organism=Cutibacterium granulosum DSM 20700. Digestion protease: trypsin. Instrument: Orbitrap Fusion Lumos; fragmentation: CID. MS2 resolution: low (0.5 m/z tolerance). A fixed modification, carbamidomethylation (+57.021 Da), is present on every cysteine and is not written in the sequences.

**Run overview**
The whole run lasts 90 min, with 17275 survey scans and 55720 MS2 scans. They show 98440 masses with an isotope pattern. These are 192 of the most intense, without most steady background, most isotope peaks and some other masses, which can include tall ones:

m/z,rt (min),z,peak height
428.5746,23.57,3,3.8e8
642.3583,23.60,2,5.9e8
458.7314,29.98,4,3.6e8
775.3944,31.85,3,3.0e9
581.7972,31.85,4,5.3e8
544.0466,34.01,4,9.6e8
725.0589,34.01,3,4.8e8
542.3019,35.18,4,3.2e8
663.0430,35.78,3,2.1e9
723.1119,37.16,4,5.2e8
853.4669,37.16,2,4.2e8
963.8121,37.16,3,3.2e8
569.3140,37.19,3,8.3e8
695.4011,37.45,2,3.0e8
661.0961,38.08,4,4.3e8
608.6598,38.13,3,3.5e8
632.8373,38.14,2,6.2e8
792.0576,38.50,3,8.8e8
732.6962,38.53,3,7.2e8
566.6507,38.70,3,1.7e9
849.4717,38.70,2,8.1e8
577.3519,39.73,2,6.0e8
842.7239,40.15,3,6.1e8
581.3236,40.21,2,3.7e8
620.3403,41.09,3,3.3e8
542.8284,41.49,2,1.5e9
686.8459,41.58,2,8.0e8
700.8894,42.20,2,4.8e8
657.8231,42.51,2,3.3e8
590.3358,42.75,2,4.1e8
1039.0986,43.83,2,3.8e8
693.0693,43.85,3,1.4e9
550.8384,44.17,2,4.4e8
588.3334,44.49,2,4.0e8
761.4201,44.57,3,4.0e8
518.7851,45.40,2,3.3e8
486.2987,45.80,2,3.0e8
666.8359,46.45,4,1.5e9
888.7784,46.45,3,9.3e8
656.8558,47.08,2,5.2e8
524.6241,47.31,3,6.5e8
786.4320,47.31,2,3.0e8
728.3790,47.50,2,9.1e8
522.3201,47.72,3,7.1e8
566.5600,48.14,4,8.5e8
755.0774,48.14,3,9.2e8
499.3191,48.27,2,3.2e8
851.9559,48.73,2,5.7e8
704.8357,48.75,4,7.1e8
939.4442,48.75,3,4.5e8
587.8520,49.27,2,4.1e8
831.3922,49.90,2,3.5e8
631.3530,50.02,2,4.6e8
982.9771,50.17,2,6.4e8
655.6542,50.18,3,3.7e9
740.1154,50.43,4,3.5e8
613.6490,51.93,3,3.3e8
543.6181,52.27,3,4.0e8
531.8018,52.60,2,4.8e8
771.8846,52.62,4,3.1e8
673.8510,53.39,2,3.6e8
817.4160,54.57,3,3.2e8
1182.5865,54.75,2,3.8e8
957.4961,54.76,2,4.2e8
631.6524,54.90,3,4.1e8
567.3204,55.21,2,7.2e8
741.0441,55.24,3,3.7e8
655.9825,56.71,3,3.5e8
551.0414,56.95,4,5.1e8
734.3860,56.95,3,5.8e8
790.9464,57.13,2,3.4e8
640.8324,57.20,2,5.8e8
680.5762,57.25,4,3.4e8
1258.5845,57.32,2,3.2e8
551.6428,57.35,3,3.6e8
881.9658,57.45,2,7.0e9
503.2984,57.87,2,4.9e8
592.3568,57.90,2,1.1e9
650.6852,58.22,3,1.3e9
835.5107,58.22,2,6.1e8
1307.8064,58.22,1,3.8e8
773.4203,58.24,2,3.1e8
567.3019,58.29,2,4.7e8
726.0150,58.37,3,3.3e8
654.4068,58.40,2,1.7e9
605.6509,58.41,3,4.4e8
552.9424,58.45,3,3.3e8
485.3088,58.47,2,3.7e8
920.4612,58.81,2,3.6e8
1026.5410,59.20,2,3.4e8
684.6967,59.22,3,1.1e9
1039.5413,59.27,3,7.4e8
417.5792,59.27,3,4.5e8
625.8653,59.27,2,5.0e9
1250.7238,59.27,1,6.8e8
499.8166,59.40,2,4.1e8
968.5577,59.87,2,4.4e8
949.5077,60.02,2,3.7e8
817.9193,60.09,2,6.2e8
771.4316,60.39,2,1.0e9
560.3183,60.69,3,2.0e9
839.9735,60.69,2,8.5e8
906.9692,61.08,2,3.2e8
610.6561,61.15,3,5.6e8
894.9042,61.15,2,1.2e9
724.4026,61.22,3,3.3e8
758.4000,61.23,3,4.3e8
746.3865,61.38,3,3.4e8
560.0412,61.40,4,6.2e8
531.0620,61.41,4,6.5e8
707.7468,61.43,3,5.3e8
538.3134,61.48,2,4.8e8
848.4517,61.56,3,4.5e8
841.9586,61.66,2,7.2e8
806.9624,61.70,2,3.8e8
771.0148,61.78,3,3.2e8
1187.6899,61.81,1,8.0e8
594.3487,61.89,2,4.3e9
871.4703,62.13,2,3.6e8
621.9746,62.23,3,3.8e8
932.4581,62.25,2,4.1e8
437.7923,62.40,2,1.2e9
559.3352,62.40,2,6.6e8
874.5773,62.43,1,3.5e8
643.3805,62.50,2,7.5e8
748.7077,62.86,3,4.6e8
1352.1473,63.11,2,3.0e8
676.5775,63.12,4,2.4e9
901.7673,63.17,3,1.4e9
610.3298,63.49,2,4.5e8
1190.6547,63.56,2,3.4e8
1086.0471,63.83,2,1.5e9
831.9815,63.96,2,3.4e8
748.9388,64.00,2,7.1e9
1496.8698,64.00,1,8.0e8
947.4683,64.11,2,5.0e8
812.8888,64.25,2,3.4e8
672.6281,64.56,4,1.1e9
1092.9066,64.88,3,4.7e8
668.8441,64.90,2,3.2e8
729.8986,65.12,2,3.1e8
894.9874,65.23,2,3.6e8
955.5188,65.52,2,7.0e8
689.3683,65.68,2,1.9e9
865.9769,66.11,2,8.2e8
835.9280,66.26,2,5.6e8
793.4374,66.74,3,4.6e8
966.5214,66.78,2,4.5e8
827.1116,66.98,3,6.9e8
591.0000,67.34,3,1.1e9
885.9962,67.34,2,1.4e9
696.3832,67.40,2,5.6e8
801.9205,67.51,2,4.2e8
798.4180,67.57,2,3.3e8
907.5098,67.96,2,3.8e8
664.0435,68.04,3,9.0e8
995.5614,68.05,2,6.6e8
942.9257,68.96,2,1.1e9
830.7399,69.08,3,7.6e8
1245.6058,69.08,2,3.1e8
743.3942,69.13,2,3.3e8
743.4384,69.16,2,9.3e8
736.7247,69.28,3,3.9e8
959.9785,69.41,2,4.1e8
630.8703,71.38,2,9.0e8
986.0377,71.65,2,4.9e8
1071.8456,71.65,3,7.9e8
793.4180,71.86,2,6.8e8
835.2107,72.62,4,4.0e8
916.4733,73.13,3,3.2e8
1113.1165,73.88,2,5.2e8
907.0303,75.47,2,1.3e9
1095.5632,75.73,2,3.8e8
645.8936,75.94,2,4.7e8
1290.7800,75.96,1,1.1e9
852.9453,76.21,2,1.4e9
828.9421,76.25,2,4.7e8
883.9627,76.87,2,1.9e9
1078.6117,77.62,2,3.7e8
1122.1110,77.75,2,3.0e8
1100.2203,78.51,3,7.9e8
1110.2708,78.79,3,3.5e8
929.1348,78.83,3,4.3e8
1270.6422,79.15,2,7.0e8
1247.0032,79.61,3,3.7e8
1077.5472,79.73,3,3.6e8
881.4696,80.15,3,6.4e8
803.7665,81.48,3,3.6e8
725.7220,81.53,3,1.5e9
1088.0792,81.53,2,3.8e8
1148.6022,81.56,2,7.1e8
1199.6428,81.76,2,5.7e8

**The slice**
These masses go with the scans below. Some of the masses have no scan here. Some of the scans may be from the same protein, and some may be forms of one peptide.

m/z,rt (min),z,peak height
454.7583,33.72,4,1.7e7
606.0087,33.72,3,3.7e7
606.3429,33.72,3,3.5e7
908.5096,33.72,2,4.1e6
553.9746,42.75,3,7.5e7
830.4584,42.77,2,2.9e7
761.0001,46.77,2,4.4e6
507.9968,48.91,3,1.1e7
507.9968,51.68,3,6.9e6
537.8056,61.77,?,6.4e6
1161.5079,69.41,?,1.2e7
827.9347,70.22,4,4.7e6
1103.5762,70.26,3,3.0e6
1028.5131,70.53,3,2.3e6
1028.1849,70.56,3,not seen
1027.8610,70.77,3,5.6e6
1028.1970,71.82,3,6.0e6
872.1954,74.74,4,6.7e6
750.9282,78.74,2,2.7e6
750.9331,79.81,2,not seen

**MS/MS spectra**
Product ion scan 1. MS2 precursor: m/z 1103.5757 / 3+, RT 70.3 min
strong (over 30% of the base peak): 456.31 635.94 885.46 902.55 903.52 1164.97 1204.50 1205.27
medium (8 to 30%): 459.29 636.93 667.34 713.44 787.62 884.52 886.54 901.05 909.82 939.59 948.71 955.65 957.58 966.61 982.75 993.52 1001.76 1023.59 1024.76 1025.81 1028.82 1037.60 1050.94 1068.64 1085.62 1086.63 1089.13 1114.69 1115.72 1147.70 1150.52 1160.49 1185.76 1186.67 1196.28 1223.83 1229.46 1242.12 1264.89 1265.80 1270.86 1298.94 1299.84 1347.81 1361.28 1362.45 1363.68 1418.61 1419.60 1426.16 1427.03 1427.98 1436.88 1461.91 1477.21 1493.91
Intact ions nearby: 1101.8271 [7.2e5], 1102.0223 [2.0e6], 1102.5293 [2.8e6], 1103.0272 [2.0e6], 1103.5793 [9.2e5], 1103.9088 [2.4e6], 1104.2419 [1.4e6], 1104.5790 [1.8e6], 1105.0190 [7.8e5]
Ranking:
1) ARLDQELIGNVSILVNSTDRPDQWEVQGR (confidence 90%)
Identified fragments: 459.29 (y4); 902.55 (y7); 1114.69 (y9); 635.94 (y10 2+); 787.62 (y13 2+); 1050.94 (y18 2+); 1185.76 (y21 2+); 1242.12 (y22 2+); 1298.94 (y23 2+); 456.31 (b4); 713.44 (b6); 939.59 (b8); 1204.50 (b22 2+); 1361.28 (b24 2+); 884.52 (y7-H2O); 1089.13 (b20-H2O 2+); 903.52 (y7 isotope)

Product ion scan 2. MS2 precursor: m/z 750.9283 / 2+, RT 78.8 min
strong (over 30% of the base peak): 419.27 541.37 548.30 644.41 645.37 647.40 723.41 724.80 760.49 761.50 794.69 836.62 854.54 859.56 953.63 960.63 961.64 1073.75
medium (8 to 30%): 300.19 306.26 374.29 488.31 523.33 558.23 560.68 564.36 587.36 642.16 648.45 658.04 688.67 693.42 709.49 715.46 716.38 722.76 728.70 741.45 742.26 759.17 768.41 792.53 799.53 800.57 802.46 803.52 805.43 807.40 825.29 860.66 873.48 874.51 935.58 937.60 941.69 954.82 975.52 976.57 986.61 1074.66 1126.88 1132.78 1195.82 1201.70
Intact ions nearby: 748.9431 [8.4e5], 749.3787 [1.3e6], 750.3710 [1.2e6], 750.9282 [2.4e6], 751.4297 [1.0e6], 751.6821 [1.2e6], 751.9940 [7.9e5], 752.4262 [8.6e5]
Ranking:
1) GELQLTVLVELMR (confidence 99%)
Identified fragments: 306.26 (y2); 419.27 (y3); 548.30 (y4); 647.40 (y5); 760.49 (y6); 859.56 (y7); 960.63 (y8); 1073.75 (y9); 1201.70 (y10); 658.04 (y11 2+); 300.19 (b3); 541.37 (b5); 741.45 (b7); 854.54 (b8); 953.63 (b9); 1195.82 (b11); 523.33 (b5-H2O); 723.41 (b7-H2O); 935.58 (b9-H2O); 742.26 (precursor-H2O 2+); 648.45 (y5 isotope); 761.50 (y6 isotope); 860.66 (y7 isotope); 954.82 (b9 isotope); 961.64 (y8 isotope); 1074.66 (y9 isotope)

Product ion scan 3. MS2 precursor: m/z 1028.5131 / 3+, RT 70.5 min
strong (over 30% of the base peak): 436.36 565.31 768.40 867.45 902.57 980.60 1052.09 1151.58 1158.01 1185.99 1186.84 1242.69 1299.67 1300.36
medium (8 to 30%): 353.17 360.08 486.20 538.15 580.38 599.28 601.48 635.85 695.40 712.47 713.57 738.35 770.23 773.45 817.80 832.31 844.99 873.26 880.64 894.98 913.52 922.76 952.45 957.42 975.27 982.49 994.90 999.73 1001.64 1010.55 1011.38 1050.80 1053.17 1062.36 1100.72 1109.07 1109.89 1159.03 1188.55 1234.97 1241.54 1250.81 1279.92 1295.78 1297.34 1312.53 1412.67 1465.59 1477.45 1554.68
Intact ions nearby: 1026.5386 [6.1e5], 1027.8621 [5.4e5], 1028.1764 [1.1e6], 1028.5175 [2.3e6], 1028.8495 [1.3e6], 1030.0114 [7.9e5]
Ranking:
1) LDQELIGNVSILVN(+0.98)STDRPDQWEVQGR at M+1 (confidence 50%)
2) LDQELIGN(+0.98)VSILVN(+0.98)STDRPDQWEVQGR (confidence 35%)
Identified fragments (best match): 360.08 (y3); 902.57 (y7); 635.85 (y10 2+); 844.99 (y14 2+); 1100.72 (y19 2+); 1158.01 (y20 2+); 1185.99 (y21 2+); 1242.69 (y22 2+); 1299.67 (y23 2+); 952.45 (y25 3+); 486.20 (b4); 599.28 (b5); 712.47 (b6); 982.49 (b9); 1295.78 (b12); 1312.53 (b23 2+)

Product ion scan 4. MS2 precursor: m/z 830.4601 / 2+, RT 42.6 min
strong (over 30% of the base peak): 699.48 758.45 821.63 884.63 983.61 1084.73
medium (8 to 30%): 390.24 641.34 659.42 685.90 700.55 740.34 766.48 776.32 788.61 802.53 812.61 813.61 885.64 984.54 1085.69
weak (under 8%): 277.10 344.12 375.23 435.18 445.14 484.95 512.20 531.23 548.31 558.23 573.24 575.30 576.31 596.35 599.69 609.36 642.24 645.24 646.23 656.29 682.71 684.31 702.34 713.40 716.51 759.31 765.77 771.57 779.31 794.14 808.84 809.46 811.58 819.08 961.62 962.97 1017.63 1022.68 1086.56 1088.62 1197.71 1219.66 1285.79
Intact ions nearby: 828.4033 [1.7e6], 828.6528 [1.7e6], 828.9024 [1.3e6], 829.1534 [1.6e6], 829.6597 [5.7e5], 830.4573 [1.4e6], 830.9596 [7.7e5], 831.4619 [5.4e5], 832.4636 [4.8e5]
Ranking:
1) EGFELTVGKPQVVTR (confidence 99%)
Identified fragments: 375.23 (y3); 699.48 (y6); 884.63 (y8); 983.61 (y9); 1084.73 (y10); 1197.71 (y11); 576.31 (b5); 776.32 (b7); 961.62 (b9); 1285.79 (b12); 809.46 (y7-H2O); 445.14 (b4-H2O); 558.23 (b5-H2O); 659.42 (b6-H2O); 758.45 (b7-H2O); 435.18 (a4); 548.31 (a5); 821.63 (precursor-H2O 2+); 700.55 (y6 isotope); 759.31 (b7-H2O isotope); 885.64 (y8 isotope); 984.54 (y9 isotope); 1085.69 (y10 isotope)

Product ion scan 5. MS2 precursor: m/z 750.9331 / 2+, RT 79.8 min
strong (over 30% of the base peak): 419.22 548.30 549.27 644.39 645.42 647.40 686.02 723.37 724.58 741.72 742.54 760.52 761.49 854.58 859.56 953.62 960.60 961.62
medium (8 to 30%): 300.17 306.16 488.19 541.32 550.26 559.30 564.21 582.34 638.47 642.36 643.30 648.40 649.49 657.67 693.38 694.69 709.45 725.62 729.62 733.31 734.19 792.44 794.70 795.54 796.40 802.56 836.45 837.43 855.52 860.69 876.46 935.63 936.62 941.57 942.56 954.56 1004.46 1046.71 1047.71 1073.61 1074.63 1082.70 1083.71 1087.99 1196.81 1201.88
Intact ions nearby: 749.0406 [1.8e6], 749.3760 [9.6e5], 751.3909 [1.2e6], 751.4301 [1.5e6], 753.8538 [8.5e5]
Same precursor as scan 2. The peaks in common include scan 2's y3, y4, y5, y6, y7, y8, y9 and y10.
Ranking:
1) GELQLTVLVELMR (confidence 90%)
Identified fragments: 306.16 (y2); 419.22 (y3); 548.30 (y4); 647.40 (y5); 760.52 (y6); 859.56 (y7); 960.60 (y8); 1073.61 (y9); 1201.88 (y10); 300.17 (b3); 541.32 (b5); 642.36 (b6); 854.58 (b8); 953.62 (b9); 1082.70 (b10); 942.56 (y8-H2O); 836.45 (b8-H2O); 837.43 (b8-NH3); 935.63 (b9-H2O); 741.72 (precursor-H2O 2+); 643.30 (b6 isotope); 648.40 (y5 isotope); 761.49 (y6 isotope); 855.52 (b8 isotope); 860.69 (y7 isotope); 954.56 (b9 isotope)

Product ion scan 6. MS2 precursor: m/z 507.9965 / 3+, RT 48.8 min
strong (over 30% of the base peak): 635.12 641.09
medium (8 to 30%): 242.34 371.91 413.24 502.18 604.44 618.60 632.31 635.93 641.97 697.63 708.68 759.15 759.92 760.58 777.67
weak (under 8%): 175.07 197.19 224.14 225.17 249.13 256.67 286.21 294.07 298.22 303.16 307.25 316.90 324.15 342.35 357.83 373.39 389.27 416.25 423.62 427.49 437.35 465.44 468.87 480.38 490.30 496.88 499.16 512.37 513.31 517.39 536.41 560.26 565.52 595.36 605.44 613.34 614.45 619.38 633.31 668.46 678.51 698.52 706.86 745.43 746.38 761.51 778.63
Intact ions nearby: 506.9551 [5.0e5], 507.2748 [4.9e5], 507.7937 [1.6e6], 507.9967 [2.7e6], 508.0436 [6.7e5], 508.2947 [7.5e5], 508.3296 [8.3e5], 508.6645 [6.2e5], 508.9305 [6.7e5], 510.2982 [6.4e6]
Ranking:
1) KLPLILVIN(+0.98)KVDR (confidence 98%)
Identified fragments: 517.39 (y4); 632.31 (y5); 745.43 (y6); 641.09 (y11 2+); 697.63 (y12 2+); 242.34 (b2); 565.52 (b5); 678.51 (b6); 777.67 (b7); 760.58 (b7-NH3); 502.18 (precursor-H2O 3+); 633.31 (y5 isotope); 761.51 (b7-NH3 isotope); 778.63 (b7 isotope)

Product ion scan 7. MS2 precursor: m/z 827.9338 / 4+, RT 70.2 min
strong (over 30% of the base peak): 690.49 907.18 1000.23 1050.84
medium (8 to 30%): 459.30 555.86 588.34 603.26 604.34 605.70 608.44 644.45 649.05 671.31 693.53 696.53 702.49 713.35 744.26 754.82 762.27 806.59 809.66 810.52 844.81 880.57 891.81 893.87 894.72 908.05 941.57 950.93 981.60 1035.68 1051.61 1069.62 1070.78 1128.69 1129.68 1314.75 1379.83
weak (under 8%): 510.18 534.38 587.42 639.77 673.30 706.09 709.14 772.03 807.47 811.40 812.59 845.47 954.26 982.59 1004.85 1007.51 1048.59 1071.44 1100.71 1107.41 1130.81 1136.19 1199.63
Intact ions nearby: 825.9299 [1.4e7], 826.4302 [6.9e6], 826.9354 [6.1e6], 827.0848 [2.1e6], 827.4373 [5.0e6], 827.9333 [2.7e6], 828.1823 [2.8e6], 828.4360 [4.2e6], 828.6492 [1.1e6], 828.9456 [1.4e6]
Same neutral mass as scan 1, in a different charge state and at about the same time. Shared peaks include scan 1's b6, y4 and y18 2+.
Ranking:
1) ARLDQELIGNVSILVNSTDRPDQWEVQGR (confidence 90%)
Identified fragments: 459.30 (y4); 588.34 (y5); 693.53 (y11 2+); 844.81 (y14 2+); 893.87 (y15 2+); 1050.84 (y18 2+); 772.03 (y20 3+); 713.35 (b6); 555.86 (b10 2+); 649.05 (b12 2+); 762.27 (b14 2+); 941.57 (y16-H2O 2+); 950.93 (y16 2+ or b25 3+)

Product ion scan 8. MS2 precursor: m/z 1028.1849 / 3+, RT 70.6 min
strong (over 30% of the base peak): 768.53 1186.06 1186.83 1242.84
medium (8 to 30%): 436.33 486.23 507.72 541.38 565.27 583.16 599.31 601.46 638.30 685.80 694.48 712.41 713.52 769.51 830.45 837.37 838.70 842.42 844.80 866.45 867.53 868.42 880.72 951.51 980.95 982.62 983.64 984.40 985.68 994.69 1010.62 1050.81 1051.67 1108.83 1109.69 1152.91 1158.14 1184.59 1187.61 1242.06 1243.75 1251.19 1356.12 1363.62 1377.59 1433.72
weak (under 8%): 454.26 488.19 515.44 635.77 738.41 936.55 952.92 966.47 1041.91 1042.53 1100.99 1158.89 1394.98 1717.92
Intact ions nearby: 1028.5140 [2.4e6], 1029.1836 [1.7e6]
Ranking:
1) LDQELIGNVSILVN(+0.98)STDRPDQWEVQGR (confidence 40%)
2) LDQELIGNVSILVNSTDRPDQ(+0.98)WEVQGR (confidence 15%)
3) LDQELIGNVSILVNSTDRPDQWEVQ(+0.98)GR (confidence 15%)
4) LDQELIGN(+0.98)VSILVNSTDRPDQWEVQGR (confidence 10%)
The site of the modification is ambiguous.
Identified fragments (best match): 635.77 (y10 2+); 844.80 (y14 2+); 1100.99 (y19 2+); 1186.06 (y21 2+); 1242.84 (y22 2+); 1363.62 (y24 2+); 486.23 (b4); 599.31 (b5); 712.41 (b6); 982.62 (b9); 1394.98 (b13); 1041.91 (y18-H2O 2+); 694.48 (b6-H2O); 866.45 (b8-NH3 or y23 3+)

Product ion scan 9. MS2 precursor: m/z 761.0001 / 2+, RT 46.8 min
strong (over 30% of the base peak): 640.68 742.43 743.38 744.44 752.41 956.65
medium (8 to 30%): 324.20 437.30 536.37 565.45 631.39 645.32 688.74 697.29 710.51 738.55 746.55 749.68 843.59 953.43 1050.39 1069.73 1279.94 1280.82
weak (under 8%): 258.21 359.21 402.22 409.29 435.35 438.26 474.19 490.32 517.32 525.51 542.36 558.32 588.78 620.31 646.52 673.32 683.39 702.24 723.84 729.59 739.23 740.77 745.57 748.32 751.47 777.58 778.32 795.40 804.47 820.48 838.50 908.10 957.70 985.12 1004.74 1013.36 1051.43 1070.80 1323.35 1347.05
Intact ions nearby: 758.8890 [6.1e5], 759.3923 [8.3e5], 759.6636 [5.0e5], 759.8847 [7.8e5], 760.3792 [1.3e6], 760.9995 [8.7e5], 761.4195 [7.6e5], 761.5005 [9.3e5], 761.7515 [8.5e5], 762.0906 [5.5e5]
Relative to scan 6, the neutral mass is about 0.98 Da lighter. Recurring here: that scan's b5, b7, y4, y11 2+ and y12 2+.
Ranking:
1) KLPLILVINKVDR (confidence 99%)
Identified fragments: 517.32 (y4); 631.39 (y5); 744.44 (y6); 843.59 (y7); 956.65 (y8); 1069.73 (y9); 1279.94 (y11); 640.68 (y11 2+); 697.29 (y12 2+); 565.45 (b5); 777.58 (b7); 1004.74 (b9); 1347.05 (b12); 435.35 (b4-NH3); 749.68 (a7); 752.41 (precursor-H2O 2+); 745.57 (y6 isotope); 957.70 (y8 isotope); 1070.80 (y9 isotope); 1280.82 (y11 isotope)

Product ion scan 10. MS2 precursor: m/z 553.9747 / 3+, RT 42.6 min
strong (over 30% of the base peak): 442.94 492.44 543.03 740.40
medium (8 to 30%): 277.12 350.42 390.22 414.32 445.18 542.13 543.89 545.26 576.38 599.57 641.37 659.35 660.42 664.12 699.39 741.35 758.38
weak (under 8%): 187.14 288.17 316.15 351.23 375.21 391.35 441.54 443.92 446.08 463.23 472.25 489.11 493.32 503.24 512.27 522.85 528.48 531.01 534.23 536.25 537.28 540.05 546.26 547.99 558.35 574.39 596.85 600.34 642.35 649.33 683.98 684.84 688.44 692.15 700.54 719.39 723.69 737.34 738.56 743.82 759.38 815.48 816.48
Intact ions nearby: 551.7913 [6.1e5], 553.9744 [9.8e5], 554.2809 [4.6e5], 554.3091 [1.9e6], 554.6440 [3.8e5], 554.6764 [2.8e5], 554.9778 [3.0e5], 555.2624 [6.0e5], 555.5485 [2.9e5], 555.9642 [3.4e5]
The same neutral mass as scan 4, at another charge and at about the same time. The peaks in common include that scan's b5, y3 and y6.
Ranking:
1) EGFELTVGKPQVVTR (confidence 99%)
Identified fragments: 375.21 (y3); 699.39 (y6); 350.42 (y6 2+); 414.32 (y7 2+); 442.94 (y8 2+); 492.44 (y9 2+); 543.03 (y10 2+); 599.57 (y11 2+); 664.12 (y12 2+); 187.14 (b2); 463.23 (b4); 576.38 (b5); 316.15 (b3-H2O); 445.18 (b4-H2O); 659.35 (b6-H2O); 758.38 (b7-H2O); 446.08 (b4-H2O isotope); 660.42 (b6-H2O isotope); 700.54 (y6 isotope); 759.38 (b7-H2O isotope)

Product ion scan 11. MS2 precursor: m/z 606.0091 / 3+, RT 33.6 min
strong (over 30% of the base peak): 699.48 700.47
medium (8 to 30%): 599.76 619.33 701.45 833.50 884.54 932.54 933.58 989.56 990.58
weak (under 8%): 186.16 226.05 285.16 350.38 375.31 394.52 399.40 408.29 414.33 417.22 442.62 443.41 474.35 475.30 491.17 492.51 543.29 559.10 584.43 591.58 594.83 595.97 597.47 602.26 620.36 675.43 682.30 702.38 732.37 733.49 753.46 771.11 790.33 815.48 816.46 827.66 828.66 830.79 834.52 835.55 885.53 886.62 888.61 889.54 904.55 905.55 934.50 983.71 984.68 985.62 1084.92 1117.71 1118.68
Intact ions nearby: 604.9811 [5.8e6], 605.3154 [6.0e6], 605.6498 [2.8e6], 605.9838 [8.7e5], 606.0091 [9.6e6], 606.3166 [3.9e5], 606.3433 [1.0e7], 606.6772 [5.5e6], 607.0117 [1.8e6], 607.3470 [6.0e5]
Relative to scan 4, this peptide measures about 156.10 Da heavier. The peaks in common include scan 4's y3, y6, y8 and y9. Shifted by that mass: that scan's b5 to 732.37 (b6 here), b7 to 932.54 (b8 here), b9 to 1117.71 (b10 here).
Ranking:
1) REGFELTVGKPQVVTR (confidence 99%)
Identified fragments: 375.31 (y3); 474.35 (y4); 699.48 (y6); 350.38 (y6 2+); 827.66 (y7); 414.33 (y7 2+); 884.54 (y8); 983.71 (y9); 492.51 (y9 2+); 619.33 (b5); 732.37 (b6); 833.50 (b7); 417.22 (b7 2+); 932.54 (b8); 989.56 (b9); 1117.71 (b10); 815.48 (b7-H2O); 475.30 (y4 isotope); 620.36 (b5 isotope); 700.47 (y6 isotope); 733.49 (b6 isotope); 828.66 (y7 isotope); 834.52 (b7 isotope); 885.53 (y8 isotope); 933.58 (b8 isotope); 984.68 (y9 isotope); 1118.68 (b10 isotope)

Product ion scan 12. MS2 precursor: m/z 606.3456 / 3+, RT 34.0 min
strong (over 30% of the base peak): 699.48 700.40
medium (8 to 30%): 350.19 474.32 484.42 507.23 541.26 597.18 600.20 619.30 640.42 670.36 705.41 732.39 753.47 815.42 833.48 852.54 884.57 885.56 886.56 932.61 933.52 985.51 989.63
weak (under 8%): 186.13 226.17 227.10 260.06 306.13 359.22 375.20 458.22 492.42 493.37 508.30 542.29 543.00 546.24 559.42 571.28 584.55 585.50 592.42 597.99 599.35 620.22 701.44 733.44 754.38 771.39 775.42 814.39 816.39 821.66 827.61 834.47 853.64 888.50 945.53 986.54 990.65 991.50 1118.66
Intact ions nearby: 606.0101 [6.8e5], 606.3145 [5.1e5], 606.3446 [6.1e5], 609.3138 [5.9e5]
Ranking:
1) REGFELTVGKPQVVTR at M+1 (confidence 99%)
Identified fragments: 375.20 (y3); 474.32 (y4); 699.48 (y6); 350.19 (y6 2+); 827.61 (y7); 884.57 (y8); 492.42 (y9 2+); 543.00 (y10 2+); 619.30 (b5); 732.39 (b6); 833.48 (b7); 932.61 (b8); 989.63 (b9); 559.42 (b10 2+); 815.42 (b7-H2O); 600.20 (precursor-H2O 3+); 620.22 (b5 isotope); 700.40 (y6 isotope); 834.47 (b7 isotope); 933.52 (b8 isotope); 990.65 (b9 isotope)

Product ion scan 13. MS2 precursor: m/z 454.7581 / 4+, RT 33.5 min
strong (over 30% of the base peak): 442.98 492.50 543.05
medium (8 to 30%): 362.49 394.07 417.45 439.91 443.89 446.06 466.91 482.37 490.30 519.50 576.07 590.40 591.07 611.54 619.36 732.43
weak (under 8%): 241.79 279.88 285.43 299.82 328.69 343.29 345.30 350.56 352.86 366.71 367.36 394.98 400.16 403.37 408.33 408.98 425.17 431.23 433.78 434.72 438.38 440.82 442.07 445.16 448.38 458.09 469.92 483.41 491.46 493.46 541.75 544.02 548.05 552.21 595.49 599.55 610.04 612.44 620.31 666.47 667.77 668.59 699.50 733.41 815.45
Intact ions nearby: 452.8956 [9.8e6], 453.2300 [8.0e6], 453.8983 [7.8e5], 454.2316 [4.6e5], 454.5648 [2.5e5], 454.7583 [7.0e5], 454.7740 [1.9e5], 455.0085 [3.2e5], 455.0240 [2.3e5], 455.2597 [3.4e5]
Same neutral mass as scan 11, in a different charge state and at about the same time. Recurring here: scan 11's b5, b6, b7 2+, y6 and y9 2+.
Ranking:
1) REGFELTVGKPQVVTR (confidence 99%)
Identified fragments: 699.50 (y6); 442.98 (y8 2+); 492.50 (y9 2+); 543.05 (y10 2+); 362.49 (y10 3+); 343.29 (b3); 490.30 (b4); 619.36 (b5); 732.43 (b6); 417.45 (b7 2+); 466.91 (b8 2+); 590.40 (y11-H2O 2+); 620.31 (b5 isotope); 733.41 (b6 isotope)

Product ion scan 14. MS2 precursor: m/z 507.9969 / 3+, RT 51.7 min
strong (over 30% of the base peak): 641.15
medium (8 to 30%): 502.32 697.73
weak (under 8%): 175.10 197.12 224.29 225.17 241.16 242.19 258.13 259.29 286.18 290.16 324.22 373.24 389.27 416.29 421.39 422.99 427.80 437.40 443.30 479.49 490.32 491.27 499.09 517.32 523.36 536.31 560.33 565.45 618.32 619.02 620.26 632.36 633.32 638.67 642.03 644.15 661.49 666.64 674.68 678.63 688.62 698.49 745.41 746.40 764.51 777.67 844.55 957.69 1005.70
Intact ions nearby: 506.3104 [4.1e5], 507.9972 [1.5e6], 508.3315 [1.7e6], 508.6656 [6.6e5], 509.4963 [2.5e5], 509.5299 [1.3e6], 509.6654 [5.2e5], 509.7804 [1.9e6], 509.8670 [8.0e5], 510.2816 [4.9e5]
The same precursor as scan 6, but 3 min later. Recurring here: scan 6's b5, b6, b7, y4, y5, y6, y11 2+ and y12 2+.
Ranking:
1) KLPLILVIN(+0.98)KVDR (confidence 99%)
Identified fragments: 175.10 (y1); 517.32 (y4); 259.29 (y4 2+); 632.36 (y5); 745.41 (y6); 844.55 (y7); 641.15 (y11 2+); 427.80 (y11 3+); 697.73 (y12 2+); 242.19 (b2); 565.45 (b5); 678.63 (b6); 777.67 (b7); 1005.70 (b9); 674.68 (b12 2+); 225.17 (b2-NH3); 502.32 (precursor-H2O 3+); 633.32 (y5 isotope); 746.40 (y6 isotope)

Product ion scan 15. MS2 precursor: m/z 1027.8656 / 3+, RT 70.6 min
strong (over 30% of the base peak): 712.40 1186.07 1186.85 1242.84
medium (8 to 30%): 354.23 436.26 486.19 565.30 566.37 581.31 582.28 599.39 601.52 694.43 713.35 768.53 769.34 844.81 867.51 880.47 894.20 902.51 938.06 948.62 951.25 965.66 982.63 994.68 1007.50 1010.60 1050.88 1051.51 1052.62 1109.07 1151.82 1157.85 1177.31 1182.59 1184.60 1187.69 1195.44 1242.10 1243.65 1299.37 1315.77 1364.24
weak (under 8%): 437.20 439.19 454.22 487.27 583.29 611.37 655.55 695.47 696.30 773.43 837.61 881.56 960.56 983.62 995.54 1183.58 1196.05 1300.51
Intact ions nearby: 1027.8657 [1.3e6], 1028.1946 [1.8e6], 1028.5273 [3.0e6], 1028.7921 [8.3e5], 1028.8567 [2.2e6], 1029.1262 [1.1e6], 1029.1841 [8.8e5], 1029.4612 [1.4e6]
Relative to scan 1, this peptide measures about 227.13 Da lighter. Shared peaks include scan 1's y7, y18 2+, y21 2+ and y22 2+. Shifted by that mass: scan 1's b6 to 486.19 (b4 here), b8 to 712.40 (b6 here).
Ranking:
1) LDQELIGNVSILVNSTDRPDQWEVQGR (confidence 90%)
Identified fragments: 902.51 (y7); 844.81 (y14 2+); 894.20 (y15 2+); 1007.50 (y17 2+); 1050.88 (y18 2+); 1186.07 (y21 2+); 1242.10 (y22 2+); 486.19 (b4); 599.39 (b5); 712.40 (b6); 982.63 (b9); 1182.59 (b11); 581.31 (b5-H2O); 694.43 (b6-H2O); 1051.51 (b10-H2O); 713.35 (b6 isotope); 983.62 (b9 isotope); 1052.62 (b10-H2O isotope); 1183.58 (b11 isotope)

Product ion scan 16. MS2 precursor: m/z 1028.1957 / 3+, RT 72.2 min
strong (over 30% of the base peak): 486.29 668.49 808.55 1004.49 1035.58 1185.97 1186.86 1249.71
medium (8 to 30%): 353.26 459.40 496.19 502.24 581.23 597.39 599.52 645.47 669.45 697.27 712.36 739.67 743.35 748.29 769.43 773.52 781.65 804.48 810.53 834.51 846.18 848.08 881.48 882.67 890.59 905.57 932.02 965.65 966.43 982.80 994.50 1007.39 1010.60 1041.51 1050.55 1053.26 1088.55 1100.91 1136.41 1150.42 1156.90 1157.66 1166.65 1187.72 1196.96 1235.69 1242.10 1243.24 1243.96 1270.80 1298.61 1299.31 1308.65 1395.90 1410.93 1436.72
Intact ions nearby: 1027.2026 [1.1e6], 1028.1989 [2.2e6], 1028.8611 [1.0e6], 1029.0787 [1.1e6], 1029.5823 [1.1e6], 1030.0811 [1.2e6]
Ranking:
1) LDQELIGNVSILVNSTDRPDQWEVQGR at M+1 (confidence 85%)
Identified fragments: 459.40 (y4); 1270.80 (y10); 1007.39 (y17 2+); 1050.55 (y18 2+); 1185.97 (y21 2+); 1242.10 (y22 2+); 1298.61 (y23 2+); 486.29 (b4); 599.52 (b5); 712.36 (b6); 769.43 (b7)

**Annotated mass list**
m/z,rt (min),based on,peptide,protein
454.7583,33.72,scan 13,REGFELTVGKPQVVTR,bipA
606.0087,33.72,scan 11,REGFELTVGKPQVVTR,bipA
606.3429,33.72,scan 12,REGFELTVGKPQVVTR at M+1,bipA
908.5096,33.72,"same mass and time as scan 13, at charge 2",REGFELTVGKPQVVTR,bipA
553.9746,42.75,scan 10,EGFELTVGKPQVVTR,bipA
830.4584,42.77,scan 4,EGFELTVGKPQVVTR,bipA
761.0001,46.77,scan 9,KLPLILVINKVDR,bipA
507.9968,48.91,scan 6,KLPLILVIN(+0.98)KVDR,bipA
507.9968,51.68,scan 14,KLPLILVIN(+0.98)KVDR,bipA
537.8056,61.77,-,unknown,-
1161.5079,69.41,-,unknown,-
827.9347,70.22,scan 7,ARLDQELIGNVSILVNSTDRPDQWEVQGR,bipA
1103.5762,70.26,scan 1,ARLDQELIGNVSILVNSTDRPDQWEVQGR,bipA
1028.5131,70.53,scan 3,LDQELIGNVSILVN(+0.98)STDRPDQWEVQGR at M+1 (only a guess),"bipA, if the peptide is right"
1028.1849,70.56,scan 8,LDQELIGNVSILVN(+0.98)STDRPDQWEVQGR (only a guess),"bipA, if the peptide is right"
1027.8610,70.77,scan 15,LDQELIGNVSILVNSTDRPDQWEVQGR,bipA
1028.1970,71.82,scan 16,LDQELIGNVSILVNSTDRPDQWEVQGR at M+1,bipA
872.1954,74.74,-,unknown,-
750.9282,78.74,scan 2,GELQLTVLVELMR,bipA
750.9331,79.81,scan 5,GELQLTVLVELMR,bipA

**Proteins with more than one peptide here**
- Scans 1, 2, 4, 5, 6, 7, 9, 10, 11, 12, 13, 14, 15 and 16: 6 peptides of Large ribosomal subunit assembly factor BipA (bipA, U1FAX6). These scans cover residues 127-139 and 347-404 of its 620 residues. Scans 3 and 8 may belong here too.